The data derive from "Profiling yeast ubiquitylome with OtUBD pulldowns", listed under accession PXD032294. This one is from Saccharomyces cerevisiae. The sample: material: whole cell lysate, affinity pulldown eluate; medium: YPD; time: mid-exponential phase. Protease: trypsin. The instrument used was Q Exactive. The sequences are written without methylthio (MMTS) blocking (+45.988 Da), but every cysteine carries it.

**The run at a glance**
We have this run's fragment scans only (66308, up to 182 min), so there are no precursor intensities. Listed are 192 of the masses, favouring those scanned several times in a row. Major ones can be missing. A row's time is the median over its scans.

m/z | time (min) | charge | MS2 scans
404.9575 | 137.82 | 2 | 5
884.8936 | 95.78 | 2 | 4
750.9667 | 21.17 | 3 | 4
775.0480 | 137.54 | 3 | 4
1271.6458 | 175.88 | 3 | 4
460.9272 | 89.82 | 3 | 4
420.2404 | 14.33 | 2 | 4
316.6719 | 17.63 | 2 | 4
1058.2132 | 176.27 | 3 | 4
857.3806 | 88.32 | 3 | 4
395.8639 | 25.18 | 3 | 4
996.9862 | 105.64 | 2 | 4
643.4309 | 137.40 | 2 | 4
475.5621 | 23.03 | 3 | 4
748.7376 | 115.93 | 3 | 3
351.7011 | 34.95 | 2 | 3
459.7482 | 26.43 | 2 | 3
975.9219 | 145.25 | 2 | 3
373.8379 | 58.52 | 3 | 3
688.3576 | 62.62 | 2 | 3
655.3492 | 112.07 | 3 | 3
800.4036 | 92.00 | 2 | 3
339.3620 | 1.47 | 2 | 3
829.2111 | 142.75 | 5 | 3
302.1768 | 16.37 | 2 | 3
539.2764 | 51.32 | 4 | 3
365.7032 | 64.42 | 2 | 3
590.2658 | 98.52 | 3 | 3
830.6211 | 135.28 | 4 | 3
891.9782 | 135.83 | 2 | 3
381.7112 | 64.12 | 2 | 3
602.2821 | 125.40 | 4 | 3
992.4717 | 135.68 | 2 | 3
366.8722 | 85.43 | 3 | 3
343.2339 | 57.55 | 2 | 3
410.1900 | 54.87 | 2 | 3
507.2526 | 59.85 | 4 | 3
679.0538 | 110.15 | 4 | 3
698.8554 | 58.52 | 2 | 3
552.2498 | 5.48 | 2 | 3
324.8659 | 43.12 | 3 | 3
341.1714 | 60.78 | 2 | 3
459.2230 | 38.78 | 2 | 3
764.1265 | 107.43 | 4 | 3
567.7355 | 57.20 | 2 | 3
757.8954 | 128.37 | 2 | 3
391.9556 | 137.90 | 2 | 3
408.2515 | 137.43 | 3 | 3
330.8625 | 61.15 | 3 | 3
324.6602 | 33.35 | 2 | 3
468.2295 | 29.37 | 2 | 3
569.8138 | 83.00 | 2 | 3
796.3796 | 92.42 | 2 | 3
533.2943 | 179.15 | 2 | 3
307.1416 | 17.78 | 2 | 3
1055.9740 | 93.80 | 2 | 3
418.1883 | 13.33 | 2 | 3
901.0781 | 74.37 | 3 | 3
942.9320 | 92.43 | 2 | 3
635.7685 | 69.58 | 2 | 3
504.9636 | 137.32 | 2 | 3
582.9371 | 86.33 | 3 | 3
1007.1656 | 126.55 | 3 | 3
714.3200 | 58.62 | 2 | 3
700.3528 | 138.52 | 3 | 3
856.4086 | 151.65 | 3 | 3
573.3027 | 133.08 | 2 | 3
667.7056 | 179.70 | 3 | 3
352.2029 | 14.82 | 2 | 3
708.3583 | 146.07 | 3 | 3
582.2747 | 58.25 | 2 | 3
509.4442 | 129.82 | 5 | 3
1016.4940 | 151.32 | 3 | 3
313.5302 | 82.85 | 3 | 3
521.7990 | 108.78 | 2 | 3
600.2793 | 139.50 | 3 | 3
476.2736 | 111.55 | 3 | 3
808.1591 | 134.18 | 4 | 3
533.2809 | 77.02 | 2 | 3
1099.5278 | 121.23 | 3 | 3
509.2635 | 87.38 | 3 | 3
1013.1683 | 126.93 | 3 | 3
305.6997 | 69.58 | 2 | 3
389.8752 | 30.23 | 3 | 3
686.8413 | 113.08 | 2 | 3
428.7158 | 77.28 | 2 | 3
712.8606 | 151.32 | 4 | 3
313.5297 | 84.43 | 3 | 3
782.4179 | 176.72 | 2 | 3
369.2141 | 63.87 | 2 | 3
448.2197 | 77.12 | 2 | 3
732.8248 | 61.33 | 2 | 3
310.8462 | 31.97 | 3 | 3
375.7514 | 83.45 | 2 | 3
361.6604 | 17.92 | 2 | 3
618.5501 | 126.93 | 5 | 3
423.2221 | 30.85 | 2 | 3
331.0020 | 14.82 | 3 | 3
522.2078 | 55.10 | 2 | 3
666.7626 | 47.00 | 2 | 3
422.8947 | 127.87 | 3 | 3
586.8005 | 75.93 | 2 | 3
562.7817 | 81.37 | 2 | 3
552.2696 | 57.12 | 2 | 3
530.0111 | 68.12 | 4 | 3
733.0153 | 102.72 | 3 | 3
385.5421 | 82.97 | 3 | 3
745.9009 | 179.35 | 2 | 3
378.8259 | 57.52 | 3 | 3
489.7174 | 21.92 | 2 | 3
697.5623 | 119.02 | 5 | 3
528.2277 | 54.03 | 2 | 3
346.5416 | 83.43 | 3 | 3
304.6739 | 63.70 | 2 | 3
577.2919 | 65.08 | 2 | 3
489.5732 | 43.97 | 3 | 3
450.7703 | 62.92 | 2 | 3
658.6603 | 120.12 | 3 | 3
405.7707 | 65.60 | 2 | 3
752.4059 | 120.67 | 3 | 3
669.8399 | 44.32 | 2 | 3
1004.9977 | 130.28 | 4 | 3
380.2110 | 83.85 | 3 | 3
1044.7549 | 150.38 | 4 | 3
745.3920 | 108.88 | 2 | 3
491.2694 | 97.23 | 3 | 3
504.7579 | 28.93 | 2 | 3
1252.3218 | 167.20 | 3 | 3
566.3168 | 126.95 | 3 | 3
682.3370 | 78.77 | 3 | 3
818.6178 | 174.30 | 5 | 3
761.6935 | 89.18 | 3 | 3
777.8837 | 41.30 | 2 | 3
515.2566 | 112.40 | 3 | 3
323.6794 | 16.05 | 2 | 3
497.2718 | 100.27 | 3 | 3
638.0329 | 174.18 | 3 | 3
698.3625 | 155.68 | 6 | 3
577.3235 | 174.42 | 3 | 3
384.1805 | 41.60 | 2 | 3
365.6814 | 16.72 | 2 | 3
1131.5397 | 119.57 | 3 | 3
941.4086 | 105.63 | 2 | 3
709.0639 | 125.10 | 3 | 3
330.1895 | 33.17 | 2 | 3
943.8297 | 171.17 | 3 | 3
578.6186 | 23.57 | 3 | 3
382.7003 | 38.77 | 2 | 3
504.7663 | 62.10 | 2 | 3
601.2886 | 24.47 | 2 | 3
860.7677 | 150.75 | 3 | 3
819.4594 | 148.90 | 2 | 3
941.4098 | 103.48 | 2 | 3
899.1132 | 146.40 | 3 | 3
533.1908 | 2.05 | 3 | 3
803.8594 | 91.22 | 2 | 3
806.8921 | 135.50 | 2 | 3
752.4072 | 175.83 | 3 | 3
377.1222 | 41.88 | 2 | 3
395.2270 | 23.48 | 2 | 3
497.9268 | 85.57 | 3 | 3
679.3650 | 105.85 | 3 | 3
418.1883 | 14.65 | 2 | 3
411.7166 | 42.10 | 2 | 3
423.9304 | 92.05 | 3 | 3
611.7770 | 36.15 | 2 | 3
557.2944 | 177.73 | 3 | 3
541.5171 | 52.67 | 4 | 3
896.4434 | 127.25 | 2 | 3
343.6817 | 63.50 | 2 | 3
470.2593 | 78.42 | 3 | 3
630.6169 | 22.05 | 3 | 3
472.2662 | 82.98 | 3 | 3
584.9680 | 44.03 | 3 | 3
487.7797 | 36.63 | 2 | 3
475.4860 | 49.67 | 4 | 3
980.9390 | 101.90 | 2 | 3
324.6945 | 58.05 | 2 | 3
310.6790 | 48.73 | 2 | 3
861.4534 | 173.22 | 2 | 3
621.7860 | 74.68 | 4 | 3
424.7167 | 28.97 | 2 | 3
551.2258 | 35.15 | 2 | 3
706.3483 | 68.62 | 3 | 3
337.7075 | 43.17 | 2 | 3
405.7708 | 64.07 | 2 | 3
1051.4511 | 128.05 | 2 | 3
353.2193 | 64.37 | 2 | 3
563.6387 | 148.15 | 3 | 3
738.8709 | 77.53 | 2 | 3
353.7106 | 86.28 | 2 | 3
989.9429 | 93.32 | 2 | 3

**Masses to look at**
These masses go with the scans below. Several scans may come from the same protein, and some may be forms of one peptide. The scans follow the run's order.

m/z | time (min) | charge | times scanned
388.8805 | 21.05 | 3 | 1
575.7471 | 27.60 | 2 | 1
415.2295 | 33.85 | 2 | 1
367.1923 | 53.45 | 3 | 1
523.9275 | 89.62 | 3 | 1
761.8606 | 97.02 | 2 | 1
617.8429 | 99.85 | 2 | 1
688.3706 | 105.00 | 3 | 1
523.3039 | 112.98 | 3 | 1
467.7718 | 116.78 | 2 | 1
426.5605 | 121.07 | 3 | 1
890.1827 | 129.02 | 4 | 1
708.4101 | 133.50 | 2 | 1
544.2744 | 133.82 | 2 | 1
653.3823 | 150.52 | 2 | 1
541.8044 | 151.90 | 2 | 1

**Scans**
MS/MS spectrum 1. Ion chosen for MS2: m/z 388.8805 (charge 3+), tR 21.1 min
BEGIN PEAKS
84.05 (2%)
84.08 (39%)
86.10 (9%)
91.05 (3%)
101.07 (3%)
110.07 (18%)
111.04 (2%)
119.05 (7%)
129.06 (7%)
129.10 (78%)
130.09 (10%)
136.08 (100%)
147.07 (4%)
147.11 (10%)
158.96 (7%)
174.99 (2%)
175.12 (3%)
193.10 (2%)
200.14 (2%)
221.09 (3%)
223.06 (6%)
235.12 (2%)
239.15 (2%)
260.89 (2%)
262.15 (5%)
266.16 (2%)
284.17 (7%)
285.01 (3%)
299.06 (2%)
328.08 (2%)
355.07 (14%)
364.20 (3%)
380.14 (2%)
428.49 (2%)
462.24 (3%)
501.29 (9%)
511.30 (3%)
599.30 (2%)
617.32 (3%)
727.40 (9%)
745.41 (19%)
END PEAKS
Best candidate: YGAKPHNIHK
Confidence: near certain, 99%
Assignments: 147.11 = y1 | 284.17 = y2 | 511.30 = y4 | 745.41 = y6 | 501.29 = y9^2 | 221.09 = b2 | 129.10 = y1-18 | 130.09 = y1-17 | 266.16 = y2-18 | 193.10 = a2 | 200.14 = internal AK | 235.12 = internal PH | 462.24 = internal PHNI | 599.30 = internal PHNIH | 84.08 = imm(K-17) | 86.10 = imm(L/I) | 110.07 = imm(H) | 136.08 = imm(Y)

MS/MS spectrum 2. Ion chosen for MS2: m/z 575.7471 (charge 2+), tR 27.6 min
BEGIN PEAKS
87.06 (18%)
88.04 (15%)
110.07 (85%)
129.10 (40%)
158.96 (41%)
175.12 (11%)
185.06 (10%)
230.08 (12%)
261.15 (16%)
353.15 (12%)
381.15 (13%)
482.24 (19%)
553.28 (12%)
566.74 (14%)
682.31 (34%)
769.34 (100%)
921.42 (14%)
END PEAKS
Best candidate: NDTEDDSINK
Confidence: toss-up, 60%
Assignments: 261.15 = y2 | 921.42 = y8 | 230.08 = b2 | 129.10 = y1-18 | 87.06 = a1 | 566.74 = precursor-18^2 | 88.04 = imm(D)

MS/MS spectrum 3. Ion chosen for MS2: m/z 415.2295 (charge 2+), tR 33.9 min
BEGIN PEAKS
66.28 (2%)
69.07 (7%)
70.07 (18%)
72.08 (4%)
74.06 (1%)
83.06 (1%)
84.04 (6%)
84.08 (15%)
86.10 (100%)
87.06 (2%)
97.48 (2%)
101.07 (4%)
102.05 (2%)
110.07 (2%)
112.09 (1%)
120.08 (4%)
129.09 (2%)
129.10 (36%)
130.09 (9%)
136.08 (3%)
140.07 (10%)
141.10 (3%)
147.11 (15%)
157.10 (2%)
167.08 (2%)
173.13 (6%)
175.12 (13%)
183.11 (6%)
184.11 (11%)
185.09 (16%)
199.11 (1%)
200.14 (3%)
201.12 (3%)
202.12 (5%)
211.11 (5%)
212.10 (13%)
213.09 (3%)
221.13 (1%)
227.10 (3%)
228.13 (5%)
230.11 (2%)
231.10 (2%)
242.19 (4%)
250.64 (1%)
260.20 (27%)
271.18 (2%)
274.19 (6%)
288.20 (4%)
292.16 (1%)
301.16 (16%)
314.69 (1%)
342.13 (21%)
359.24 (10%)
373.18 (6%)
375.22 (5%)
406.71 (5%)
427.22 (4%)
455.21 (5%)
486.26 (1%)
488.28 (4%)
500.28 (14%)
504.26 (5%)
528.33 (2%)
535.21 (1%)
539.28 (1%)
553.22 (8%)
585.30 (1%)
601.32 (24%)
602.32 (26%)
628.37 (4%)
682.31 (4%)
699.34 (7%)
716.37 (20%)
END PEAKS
Best candidate: INNEAIR
Confidence: near certain, 99%
Assignments: 175.12 = y1 | 288.20 = y2 | 359.24 = y3 | 488.28 = y4 | 602.32 = y5 | 716.37 = y6 | 228.13 = b2 | 271.18 = y2-17 | 585.30 = y5-17 | 699.34 = y6-17 | 211.11 = b2-17 | 200.14 = a2 | 84.04 = imm(E-18) | 86.10 = imm(L/I) | 87.06 = imm(N) | 102.05 = imm(E) | 112.09 = imm(R-17)

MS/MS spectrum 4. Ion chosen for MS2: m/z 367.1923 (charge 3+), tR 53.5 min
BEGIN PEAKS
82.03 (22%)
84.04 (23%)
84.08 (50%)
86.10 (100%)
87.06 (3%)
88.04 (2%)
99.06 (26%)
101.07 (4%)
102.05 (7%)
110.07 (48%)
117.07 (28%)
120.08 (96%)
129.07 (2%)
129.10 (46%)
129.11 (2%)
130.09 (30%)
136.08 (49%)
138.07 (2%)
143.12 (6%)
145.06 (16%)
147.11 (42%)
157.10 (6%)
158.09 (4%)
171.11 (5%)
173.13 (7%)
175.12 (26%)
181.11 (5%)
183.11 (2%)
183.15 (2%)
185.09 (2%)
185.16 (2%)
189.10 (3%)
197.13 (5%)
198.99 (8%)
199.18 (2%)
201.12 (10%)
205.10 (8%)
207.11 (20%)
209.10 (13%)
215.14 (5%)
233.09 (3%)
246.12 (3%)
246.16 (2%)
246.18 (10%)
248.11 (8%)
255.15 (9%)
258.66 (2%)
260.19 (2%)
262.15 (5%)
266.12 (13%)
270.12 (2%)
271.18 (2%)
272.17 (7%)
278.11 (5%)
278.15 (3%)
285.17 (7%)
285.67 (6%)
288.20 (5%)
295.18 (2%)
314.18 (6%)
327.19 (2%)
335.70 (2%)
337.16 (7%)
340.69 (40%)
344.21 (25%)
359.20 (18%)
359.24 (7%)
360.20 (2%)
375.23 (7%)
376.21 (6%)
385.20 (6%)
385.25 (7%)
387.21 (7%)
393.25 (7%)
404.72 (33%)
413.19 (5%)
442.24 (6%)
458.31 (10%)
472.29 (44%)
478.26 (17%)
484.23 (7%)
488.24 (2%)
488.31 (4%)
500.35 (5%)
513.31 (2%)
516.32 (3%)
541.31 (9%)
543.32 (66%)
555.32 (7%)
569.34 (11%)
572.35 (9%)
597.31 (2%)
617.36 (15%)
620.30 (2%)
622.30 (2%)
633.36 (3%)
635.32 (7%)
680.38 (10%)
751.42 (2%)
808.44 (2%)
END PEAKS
Best candidate: GSFGAHALSPR
Confidence: near certain, 99%
Assignments: 175.12 = y1 | 272.17 = y2 | 359.20 = y3 | 472.29 = y4 | 543.32 = y5 | 680.38 = y6 | 340.69 = y6^2 | 751.42 = y7 | 376.21 = y7^2 | 808.44 = y8 | 404.72 = y8^2 | 478.26 = y9^2 | 145.06 = b2 | 158.09 = y1-17 | 255.15 = y2-17 | 270.12 = b6-18^2 | 117.07 = a2 | 101.07 = internal GA-28 | 129.07 = internal GA | 157.10 = internal SP-28 | 173.13 = internal LS-28 | 181.11 = internal AH-28 | 183.11 = internal LS-18 | 185.09 = internal SP | 201.12 = internal LS | 205.10 = internal FG | 209.10 = internal AH | 266.12 = internal GAH | 337.16 = internal GAHA | 413.19 = internal FGAH | 86.10 = imm(L/I) | 110.07 = imm(H) | 120.08 = imm(F) | 129.11 = imm(R)

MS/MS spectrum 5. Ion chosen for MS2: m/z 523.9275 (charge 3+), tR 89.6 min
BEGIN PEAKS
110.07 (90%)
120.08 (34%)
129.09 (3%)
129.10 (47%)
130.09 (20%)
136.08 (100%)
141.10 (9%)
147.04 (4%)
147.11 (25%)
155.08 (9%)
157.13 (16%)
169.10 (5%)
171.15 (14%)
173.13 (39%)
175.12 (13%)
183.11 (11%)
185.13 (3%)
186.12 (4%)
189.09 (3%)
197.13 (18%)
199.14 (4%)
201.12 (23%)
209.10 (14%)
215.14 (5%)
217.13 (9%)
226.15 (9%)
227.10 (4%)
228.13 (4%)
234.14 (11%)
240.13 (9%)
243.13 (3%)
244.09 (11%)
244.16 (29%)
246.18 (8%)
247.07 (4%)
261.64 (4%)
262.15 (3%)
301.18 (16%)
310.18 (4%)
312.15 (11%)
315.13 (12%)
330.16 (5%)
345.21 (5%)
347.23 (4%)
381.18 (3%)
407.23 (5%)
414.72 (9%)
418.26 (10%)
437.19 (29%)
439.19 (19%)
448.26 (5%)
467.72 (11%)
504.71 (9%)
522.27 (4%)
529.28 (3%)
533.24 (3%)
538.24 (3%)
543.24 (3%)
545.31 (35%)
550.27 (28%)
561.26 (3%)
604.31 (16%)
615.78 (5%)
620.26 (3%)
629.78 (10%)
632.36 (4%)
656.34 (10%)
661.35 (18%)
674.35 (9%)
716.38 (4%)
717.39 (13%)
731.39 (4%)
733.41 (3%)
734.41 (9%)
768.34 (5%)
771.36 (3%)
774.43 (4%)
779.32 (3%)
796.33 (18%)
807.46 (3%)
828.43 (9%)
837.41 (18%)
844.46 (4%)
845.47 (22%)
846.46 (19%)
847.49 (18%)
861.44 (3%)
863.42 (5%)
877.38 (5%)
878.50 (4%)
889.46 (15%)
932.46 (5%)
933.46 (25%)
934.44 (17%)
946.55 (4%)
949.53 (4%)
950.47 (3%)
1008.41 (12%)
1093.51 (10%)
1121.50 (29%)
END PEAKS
Best candidate: AHNNIMDINEAISK
Confidence: near certain, 99%
Assignments: 147.11 = y1 | 234.14 = y2 | 347.23 = y3 | 418.26 = y4 | 661.35 = y6 | 774.43 = y7 | 889.46 = y8 | 209.10 = b2 | 437.19 = b4 | 550.27 = b5 | 796.33 = b7 | 129.10 = y1-18 | 130.09 = y1-17 | 201.12 = y4-17^2 | 533.24 = b5-17 | 779.32 = b7-17 | 522.27 = a5 | 768.34 = a7 | 315.13 = internal NEA | 110.07 = imm(H)

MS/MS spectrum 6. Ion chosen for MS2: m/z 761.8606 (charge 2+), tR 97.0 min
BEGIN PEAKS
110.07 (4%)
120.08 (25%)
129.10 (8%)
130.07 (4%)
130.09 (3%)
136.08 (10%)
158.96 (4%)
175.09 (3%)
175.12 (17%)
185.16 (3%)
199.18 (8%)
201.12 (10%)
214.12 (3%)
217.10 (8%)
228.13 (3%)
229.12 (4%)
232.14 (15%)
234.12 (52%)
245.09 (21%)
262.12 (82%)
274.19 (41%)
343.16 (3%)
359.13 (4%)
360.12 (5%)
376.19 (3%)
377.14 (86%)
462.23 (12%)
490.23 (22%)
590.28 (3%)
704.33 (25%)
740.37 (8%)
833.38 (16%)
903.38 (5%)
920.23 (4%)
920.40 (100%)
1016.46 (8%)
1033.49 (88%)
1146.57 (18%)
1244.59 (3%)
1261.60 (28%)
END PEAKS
Best candidate: NFDIISENSNDVR
Confidence: near certain, 99%
Assignments: 175.12 = y1 | 274.19 = y2 | 704.33 = y6 | 833.38 = y7 | 920.40 = y8 | 1033.49 = y9 | 1146.57 = y10 | 1261.60 = y11 | 262.12 = b2 | 377.14 = b3 | 490.23 = b4 | 903.38 = y8-17 | 1016.46 = y9-17 | 245.09 = b2-17 | 359.13 = b3-18 | 360.12 = b3-17 | 234.12 = a2 | 462.23 = a4 | 201.12 = internal IS | 229.12 = internal DI | 376.19 = internal FDI | 120.08 = imm(F)

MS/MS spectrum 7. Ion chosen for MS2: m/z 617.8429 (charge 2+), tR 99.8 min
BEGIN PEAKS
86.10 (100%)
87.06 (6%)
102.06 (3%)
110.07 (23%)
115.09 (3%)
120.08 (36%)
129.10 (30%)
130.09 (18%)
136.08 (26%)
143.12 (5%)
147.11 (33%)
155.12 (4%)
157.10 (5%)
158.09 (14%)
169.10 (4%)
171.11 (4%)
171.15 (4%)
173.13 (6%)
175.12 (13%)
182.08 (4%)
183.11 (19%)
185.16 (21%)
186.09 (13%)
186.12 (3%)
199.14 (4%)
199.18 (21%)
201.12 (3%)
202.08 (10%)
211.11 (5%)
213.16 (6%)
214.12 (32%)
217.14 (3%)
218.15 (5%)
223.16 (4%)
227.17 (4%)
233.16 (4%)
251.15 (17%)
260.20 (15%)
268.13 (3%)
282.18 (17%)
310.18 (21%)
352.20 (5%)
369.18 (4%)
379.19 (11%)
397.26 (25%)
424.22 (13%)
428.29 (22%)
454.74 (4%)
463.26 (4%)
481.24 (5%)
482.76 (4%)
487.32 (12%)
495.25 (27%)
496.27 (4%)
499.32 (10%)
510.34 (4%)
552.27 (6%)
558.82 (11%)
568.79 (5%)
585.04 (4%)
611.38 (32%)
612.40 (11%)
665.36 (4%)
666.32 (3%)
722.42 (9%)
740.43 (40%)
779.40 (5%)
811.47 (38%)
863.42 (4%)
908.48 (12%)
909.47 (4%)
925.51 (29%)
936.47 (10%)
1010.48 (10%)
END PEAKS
Best candidate: [Gln->pyro-Glu]-QVVNAETLHLK
Confidence: near certain, 99%
Assignments: 147.11 = y1 | 260.20 = y2 | 397.26 = y3 | 510.34 = y4 | 611.38 = y5 | 740.43 = y6 | 811.47 = y7 | 925.51 = y8 | 463.26 = y8^2 | 211.11 = b2 | 310.18 = b3 | 424.22 = b4 | 495.25 = b5 | 129.10 = y1-18 | 130.09 = y1-17 | 722.42 = y6-18 | 908.48 = y8-17 | 454.74 = y8-17^2 | 183.11 = a2 | 282.18 = a3 | 158.09 = internal NA-28 | 171.15 = internal VV-28 | 186.09 = internal NA | 186.12 = internal VN-28 | 199.14 = internal VV | 214.12 = internal VN | 223.16 = internal LH-28 | 251.15 = internal LH | 352.20 = internal TLH | 481.24 = internal ETLH | 86.10 = imm(L/I) | 87.06 = imm(N) | 102.06 = imm(E) | 110.07 = imm(H)

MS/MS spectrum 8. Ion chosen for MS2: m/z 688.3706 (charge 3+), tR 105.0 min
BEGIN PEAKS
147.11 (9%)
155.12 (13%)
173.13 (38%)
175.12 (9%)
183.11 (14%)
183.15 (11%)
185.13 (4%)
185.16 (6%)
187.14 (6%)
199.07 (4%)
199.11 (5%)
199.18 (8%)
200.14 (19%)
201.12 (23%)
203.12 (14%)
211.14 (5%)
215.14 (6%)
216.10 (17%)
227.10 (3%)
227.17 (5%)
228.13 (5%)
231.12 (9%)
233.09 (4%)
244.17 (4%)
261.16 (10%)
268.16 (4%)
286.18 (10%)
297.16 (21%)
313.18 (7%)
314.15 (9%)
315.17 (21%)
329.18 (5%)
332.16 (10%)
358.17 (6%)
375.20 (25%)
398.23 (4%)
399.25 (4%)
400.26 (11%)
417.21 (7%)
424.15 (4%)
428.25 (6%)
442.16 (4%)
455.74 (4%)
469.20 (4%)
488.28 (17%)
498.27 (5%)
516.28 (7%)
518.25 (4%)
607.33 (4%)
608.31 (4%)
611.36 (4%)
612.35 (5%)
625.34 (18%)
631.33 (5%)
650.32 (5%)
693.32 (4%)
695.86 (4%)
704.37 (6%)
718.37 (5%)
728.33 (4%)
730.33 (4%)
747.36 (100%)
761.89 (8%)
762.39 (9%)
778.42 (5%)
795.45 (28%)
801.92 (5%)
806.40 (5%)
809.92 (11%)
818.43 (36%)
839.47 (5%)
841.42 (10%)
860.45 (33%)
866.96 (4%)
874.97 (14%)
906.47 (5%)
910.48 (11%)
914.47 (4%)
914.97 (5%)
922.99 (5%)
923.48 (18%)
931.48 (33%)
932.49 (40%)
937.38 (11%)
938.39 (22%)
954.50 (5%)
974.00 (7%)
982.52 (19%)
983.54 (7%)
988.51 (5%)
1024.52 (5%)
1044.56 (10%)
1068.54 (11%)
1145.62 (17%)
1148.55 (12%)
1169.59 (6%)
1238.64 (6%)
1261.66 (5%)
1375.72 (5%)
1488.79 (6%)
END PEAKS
Best candidate: unassigned

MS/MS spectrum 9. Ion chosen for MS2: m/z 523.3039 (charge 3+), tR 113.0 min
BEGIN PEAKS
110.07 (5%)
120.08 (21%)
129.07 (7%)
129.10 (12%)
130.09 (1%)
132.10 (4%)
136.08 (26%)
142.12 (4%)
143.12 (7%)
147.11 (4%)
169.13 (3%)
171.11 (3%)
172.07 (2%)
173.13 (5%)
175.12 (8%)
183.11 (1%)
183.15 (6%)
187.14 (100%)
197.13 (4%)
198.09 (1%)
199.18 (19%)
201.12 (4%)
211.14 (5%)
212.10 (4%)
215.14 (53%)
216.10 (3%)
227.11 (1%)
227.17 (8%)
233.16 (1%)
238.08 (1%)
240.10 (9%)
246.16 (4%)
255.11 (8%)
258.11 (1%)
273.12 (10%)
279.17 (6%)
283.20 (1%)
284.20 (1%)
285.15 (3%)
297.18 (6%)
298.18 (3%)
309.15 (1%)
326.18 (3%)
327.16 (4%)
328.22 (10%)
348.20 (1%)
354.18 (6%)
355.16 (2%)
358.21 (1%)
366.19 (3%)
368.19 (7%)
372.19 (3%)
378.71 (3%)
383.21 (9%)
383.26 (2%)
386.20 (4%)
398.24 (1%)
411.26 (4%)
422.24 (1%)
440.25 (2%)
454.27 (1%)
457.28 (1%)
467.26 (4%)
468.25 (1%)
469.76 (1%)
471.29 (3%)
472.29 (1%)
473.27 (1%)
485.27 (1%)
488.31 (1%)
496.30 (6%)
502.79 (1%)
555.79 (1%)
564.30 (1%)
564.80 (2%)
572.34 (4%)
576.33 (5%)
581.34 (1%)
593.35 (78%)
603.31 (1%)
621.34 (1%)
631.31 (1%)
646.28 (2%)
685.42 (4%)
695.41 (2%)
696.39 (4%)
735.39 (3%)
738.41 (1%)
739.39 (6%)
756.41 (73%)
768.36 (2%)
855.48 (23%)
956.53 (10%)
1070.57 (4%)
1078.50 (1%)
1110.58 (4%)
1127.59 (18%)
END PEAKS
Best candidate: TLILGNTVYPLHAR
Confidence: near certain, 99%
Assignments: 175.12 = y1 | 246.16 = y2 | 383.21 = y3 | 496.30 = y4 | 593.35 = y5 | 297.18 = y5^2 | 756.41 = y6 | 378.71 = y6^2 | 855.48 = y7 | 956.53 = y8 | 1070.57 = y9 | 1127.59 = y10 | 564.30 = y10^2 | 215.14 = b2 | 328.22 = b3 | 366.19 = y3-17 | 576.33 = y5-17 | 739.39 = y6-17 | 469.76 = y8-18^2 | 1110.58 = y10-17 | 197.13 = b2-18 | 695.41 = b7-18 | 696.39 = b7-17 | 187.14 = a2 | 143.12 = internal LG-28 | 171.11 = internal LG | 172.07 = internal GN | 173.13 = internal TV-28 | 183.11 = internal TV-18 | 183.15 = internal PL-28 | 198.09 = internal NT-18 | 199.18 = internal LI-28 | 201.12 = internal TV | 211.14 = internal PL | 216.10 = internal NT | 227.17 = internal LI | 255.11 = internal GNT-18 | 273.12 = internal GNT | 284.20 = internal ILG | 285.15 = internal LGN | 348.20 = internal PLH | 372.19 = internal GNTV | 386.20 = internal LGNT | 398.24 = internal ILGN | 110.07 = imm(H) | 136.08 = imm(Y) | 564.80 = y10^2 isotope

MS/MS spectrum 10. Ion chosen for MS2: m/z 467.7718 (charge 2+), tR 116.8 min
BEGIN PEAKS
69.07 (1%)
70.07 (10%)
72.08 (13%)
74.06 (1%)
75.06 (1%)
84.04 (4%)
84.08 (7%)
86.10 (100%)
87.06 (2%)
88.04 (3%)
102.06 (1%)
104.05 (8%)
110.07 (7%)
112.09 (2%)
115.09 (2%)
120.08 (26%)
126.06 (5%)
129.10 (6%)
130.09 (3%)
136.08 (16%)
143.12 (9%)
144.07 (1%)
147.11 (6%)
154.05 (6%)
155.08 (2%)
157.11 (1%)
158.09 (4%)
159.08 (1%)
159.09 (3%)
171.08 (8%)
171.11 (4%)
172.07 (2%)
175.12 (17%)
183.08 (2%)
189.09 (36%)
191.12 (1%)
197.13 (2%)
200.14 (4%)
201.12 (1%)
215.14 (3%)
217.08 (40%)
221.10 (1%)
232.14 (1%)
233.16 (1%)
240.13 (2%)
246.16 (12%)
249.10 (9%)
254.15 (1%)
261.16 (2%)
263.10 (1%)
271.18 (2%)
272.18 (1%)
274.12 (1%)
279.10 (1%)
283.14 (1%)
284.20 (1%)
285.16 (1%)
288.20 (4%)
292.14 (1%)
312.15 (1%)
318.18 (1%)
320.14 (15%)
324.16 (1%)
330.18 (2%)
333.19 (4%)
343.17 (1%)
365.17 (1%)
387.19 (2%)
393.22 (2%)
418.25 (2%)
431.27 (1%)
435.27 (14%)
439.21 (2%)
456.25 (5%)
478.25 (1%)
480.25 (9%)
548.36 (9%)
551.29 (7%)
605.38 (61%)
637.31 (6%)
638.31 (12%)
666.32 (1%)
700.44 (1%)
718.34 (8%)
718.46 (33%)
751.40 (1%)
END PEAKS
Best candidate: SEIGIFLR
Confidence: near certain, 99%
Assignments: 175.12 = y1 | 288.20 = y2 | 435.27 = y3 | 548.36 = y4 | 605.38 = y5 | 718.46 = y6 | 217.08 = b2 | 387.19 = b4 | 157.11 = y1-18 | 158.09 = y1-17 | 271.18 = y2-17 | 418.25 = y3-17 | 312.15 = b3-18 | 189.09 = a2 | 143.12 = internal IG-28 | 171.11 = internal IG | 233.16 = internal IF-28 | 261.16 = internal IF | 284.20 = internal IGI | 318.18 = internal GIF | 431.27 = internal IGIF | 84.04 = imm(E-18) | 86.10 = imm(L/I) | 102.06 = imm(E) | 112.09 = imm(R-17) | 120.08 = imm(F)

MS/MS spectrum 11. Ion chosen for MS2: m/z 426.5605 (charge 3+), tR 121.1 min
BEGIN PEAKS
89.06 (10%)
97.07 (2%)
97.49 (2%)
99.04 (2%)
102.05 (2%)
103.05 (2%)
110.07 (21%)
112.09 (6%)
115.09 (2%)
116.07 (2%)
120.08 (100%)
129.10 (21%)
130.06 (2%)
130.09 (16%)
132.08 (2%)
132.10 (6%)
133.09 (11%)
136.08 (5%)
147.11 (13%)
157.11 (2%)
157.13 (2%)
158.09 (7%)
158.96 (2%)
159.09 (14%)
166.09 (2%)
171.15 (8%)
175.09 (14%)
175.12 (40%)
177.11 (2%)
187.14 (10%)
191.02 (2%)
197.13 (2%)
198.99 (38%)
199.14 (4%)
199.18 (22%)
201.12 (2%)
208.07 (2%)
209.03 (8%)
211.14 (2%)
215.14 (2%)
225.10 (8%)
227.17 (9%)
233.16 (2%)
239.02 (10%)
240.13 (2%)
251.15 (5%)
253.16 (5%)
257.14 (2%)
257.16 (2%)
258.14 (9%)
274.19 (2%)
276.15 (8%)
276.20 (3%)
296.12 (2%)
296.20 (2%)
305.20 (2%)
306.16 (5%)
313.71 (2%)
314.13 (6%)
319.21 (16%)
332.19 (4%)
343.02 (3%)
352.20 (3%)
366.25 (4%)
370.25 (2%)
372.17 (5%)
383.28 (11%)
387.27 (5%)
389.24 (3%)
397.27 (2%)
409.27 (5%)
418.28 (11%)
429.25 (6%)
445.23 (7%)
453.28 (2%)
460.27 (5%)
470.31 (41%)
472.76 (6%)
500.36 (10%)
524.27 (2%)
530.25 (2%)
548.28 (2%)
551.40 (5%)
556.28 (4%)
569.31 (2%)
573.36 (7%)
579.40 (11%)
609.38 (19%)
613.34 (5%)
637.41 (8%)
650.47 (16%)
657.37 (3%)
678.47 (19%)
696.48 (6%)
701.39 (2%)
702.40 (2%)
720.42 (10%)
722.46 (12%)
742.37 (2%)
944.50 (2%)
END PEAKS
Best candidate: FWSHFLAIEK
Confidence: near certain, 99%
Assignments: 147.11 = y1 | 276.15 = y2 | 389.24 = y3 | 460.27 = y4 | 573.36 = y5 | 720.42 = y6 | 429.25 = y7^2 | 472.76 = y8^2 | 129.10 = y1-18 | 130.09 = y1-17 | 258.14 = y2-18 | 306.16 = a2 | 332.19 = internal FLA | 372.17 = internal SHF | 102.05 = imm(E) | 110.07 = imm(H) | 120.08 = imm(F) | 159.09 = imm(W)

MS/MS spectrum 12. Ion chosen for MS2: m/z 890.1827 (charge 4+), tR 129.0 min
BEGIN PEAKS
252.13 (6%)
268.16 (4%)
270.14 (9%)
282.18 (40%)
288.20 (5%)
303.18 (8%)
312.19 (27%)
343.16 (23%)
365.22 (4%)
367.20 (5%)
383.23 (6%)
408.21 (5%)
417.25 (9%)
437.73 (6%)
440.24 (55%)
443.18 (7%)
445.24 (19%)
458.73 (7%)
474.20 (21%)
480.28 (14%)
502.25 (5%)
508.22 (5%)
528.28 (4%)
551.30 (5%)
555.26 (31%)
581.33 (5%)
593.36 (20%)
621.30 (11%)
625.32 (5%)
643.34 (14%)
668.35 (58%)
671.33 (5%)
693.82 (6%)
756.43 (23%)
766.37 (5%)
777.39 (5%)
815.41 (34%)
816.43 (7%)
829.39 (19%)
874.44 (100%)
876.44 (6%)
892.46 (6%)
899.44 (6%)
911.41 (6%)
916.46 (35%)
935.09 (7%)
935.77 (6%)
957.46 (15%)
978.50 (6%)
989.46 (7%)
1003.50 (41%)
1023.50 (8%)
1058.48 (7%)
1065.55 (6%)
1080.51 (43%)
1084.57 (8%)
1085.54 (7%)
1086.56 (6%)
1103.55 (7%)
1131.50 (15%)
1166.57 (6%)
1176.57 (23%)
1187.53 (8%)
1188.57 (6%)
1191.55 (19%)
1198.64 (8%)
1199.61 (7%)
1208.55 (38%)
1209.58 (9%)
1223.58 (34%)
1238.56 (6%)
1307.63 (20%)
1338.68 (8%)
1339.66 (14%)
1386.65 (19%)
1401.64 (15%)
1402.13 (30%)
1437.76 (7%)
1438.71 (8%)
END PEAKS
Best candidate: IPTPAIYPTEDTEGNKLTTEYGYSTFIDHQR
Confidence: very likely, 90%
Assignments: 303.18 = y2 | 440.24 = y3 | 555.26 = y4 | 668.35 = y5 | 815.41 = y6 | 408.21 = y6^2 | 916.46 = y7 | 458.73 = y7^2 | 1003.50 = y8 | 502.25 = y8^2 | 1166.57 = y9 | 1223.58 = y10 | 1386.65 = y11 | 693.82 = y11^2 | 1401.64 = y24^2 | 312.19 = b3 | 480.28 = b5 | 593.36 = b6 | 756.43 = b7 | 899.44 = y7-17 | 1065.55 = b10-18 | 252.13 = internal TPA-18 | 270.14 = internal TPA | 282.18 = internal PAI | 367.20 = internal PTPA | 383.23 = internal TPAI | 443.18 = internal PTED | 445.24 = internal PAIY | 643.34 = internal PTPAIY | 1402.13 = y24^2 isotope

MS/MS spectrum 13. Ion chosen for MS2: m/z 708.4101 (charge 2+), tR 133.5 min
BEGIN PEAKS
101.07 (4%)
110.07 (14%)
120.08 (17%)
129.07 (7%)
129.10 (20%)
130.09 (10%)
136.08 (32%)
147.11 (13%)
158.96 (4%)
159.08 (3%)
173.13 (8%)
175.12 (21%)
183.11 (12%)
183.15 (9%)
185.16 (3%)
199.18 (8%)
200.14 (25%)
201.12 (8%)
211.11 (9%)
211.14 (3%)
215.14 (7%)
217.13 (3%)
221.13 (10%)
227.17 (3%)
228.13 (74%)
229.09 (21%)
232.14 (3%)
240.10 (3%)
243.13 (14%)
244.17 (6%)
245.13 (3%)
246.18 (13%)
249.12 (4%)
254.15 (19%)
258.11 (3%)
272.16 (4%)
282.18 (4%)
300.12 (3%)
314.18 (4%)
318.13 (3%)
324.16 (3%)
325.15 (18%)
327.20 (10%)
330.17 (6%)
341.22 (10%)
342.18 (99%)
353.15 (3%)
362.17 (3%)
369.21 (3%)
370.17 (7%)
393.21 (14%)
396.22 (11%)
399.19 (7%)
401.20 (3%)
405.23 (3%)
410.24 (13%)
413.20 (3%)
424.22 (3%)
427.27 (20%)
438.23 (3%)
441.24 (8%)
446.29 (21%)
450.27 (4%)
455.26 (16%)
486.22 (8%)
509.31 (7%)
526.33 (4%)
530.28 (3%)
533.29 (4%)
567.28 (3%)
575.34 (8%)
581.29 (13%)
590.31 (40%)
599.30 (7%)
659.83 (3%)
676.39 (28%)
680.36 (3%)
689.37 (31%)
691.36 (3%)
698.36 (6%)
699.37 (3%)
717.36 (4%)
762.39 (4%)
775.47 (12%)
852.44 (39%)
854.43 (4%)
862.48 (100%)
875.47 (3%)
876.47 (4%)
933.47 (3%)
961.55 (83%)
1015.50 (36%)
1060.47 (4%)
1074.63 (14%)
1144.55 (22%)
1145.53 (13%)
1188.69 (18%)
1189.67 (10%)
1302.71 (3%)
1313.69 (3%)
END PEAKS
Best candidate: INNLVSVTESIVK
Confidence: near certain, 99%
Assignments: 147.11 = y1 | 246.18 = y2 | 446.29 = y4 | 575.34 = y5 | 676.39 = y6 | 862.48 = y8 | 961.55 = y9 | 1074.63 = y10 | 1188.69 = y11 | 1302.71 = y12 | 228.13 = b2 | 342.18 = b3 | 455.26 = b4 | 129.10 = y1-18 | 130.09 = y1-17 | 211.11 = b2-17 | 324.16 = b3-18 | 325.15 = b3-17 | 438.23 = b4-17 | 200.14 = a2 | 314.18 = a3 | 427.27 = a4 | 173.13 = internal VT-28 | 183.11 = internal VT-18 | 201.12 = internal VT | 229.09 = internal NN | 300.12 = internal TES-18 | 318.13 = internal TES | 327.20 = internal NLV | 330.17 = internal VTE | 441.24 = internal NNLV

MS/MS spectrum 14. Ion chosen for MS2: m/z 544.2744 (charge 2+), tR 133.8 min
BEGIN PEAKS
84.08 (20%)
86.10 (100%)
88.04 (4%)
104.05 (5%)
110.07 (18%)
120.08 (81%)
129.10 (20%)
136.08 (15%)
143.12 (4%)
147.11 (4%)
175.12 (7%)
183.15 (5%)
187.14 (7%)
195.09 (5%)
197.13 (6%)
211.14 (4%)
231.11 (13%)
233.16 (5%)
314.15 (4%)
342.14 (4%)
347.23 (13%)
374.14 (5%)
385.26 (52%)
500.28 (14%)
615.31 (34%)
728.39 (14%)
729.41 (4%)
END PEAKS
Best candidate: [Gln->pyro-Glu]-QTFLDDPLR
Confidence: near certain, 99%
Assignments: 175.12 = y1 | 385.26 = y3 | 500.28 = y4 | 615.31 = y5 | 728.39 = y6 | 342.14 = b3-18 | 183.15 = internal PL-28 | 211.14 = internal PL | 86.10 = imm(L/I) | 88.04 = imm(D) | 120.08 = imm(F)

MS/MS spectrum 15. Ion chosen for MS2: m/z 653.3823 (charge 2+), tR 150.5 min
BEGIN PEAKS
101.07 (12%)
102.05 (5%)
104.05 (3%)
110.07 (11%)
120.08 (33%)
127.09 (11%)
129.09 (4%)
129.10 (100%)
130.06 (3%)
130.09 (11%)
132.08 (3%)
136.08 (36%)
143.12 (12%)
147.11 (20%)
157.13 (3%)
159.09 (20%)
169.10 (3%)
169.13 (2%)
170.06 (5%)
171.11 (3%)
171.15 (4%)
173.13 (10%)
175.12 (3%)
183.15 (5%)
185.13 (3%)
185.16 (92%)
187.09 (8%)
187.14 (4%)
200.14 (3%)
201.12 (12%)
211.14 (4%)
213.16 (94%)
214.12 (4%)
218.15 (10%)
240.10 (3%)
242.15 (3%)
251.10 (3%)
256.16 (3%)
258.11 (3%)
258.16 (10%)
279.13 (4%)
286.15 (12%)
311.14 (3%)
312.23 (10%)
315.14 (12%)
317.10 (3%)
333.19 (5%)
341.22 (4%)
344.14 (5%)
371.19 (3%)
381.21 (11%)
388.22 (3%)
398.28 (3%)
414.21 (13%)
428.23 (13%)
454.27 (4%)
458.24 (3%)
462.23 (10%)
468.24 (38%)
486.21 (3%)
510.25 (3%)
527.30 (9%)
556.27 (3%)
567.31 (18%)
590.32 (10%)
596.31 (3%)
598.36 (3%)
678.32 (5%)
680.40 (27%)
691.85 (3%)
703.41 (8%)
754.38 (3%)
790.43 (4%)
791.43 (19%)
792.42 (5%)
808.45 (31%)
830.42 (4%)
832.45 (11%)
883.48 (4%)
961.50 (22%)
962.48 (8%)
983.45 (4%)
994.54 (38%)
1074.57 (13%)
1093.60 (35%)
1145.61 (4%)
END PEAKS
Best candidate: LVVWQLVSYAK
Confidence: near certain, 99%
Assignments: 147.11 = y1 | 218.15 = y2 | 381.21 = y3 | 468.24 = y4 | 567.31 = y5 | 680.40 = y6 | 808.45 = y7 | 994.54 = y8 | 1093.60 = y9 | 213.16 = b2 | 312.23 = b3 | 129.10 = y1-18 | 130.09 = y1-17 | 200.14 = y2-18 | 201.12 = y2-17 | 791.43 = y7-17 | 185.16 = a2 | 242.15 = internal QL | 251.10 = internal SY | 258.16 = internal VW-28 | 286.15 = internal VW | 315.14 = internal WQ | 341.22 = internal QLV | 414.21 = internal VWQ | 428.23 = internal WQL | 527.30 = internal VWQL | 101.07 = imm(Q) | 136.08 = imm(Y) | 159.09 = imm(W)

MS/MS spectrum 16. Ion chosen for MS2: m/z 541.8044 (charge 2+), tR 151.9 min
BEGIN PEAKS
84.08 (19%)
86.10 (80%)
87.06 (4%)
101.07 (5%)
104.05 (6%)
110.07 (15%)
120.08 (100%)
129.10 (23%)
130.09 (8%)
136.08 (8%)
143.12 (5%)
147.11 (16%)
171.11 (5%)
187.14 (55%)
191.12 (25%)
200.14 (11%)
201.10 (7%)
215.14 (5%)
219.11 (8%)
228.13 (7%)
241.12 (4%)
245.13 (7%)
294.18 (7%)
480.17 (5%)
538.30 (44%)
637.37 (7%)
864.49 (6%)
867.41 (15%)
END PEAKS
Best candidate: FANLVPFFK
Confidence: near certain, 99%
Assignments: 147.11 = y1 | 294.18 = y2 | 538.30 = y4 | 637.37 = y5 | 864.49 = y7 | 219.11 = b2 | 129.10 = y1-18 | 130.09 = y1-17 | 201.10 = b2-18 | 191.12 = a2 | 200.14 = internal NL-28 | 228.13 = internal NL | 245.13 = internal PF | 84.08 = imm(K-17) | 86.10 = imm(L/I) | 87.06 = imm(N) | 120.08 = imm(F)

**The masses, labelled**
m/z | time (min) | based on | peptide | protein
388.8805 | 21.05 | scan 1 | YGAKPHNIHK | CCA1
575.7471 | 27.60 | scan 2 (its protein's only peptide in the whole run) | NDTEDDSINK (uncertain) | ABF1, if the peptide is right (rests on one peptide)
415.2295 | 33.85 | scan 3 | INNEAIR | CCA1
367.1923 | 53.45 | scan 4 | GSFGAHALSPR | MCM3
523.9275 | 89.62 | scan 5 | AHNNIMDINEAISK | MRPS8
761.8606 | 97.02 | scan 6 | NFDIISENSNDVR | YCL012C
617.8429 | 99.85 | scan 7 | [Gln->pyro-Glu]-QVVNAETLHLK | GYL1
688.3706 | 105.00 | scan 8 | unlabelled | -
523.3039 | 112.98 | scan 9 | TLILGNTVYPLHAR | MCM3
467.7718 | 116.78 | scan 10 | SEIGIFLR | CCA1
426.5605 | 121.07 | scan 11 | FWSHFLAIEK | ENV11
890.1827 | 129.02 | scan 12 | IPTPAIYPTEDTEGNKLTTEYGYSTFIDHQR | MCM3
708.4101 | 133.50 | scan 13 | INNLVSVTESIVK | CCA1
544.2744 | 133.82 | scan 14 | [Gln->pyro-Glu]-QTFLDDPLR | CCA1
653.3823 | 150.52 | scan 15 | LVVWQLVSYAK | GYL1
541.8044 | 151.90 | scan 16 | FANLVPFFK | ENV11

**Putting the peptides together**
- Scans 1, 3, 10, 13 and 14: 5 peptides of CCA tRNA nucleotidyltransferase, mitochondrial (CCA1, P21269). These scans cover residues 109-118, 212-220, 379-391, 430-437 and 515-521 of its 546 residues.
- Scans 4, 9 and 12: 3 peptides of DNA replication licensing factor MCM3 (MCM3, P24279). These scans cover residues 159-169, 225-255 and 319-332 of its 971 residues.
- Scans 7 and 15: 2 peptides of Probable GTPase-activating protein GYL1 (GYL1, Q04322). These scans cover residues 168-178 and 304-314 of its 720 residues.
- Scans 11 and 16: 2 peptides of Late endosome and vacuole interface protein 11 (ENV11, P53246). These scans cover residues 89-98 and 508-516 of its 860 residues.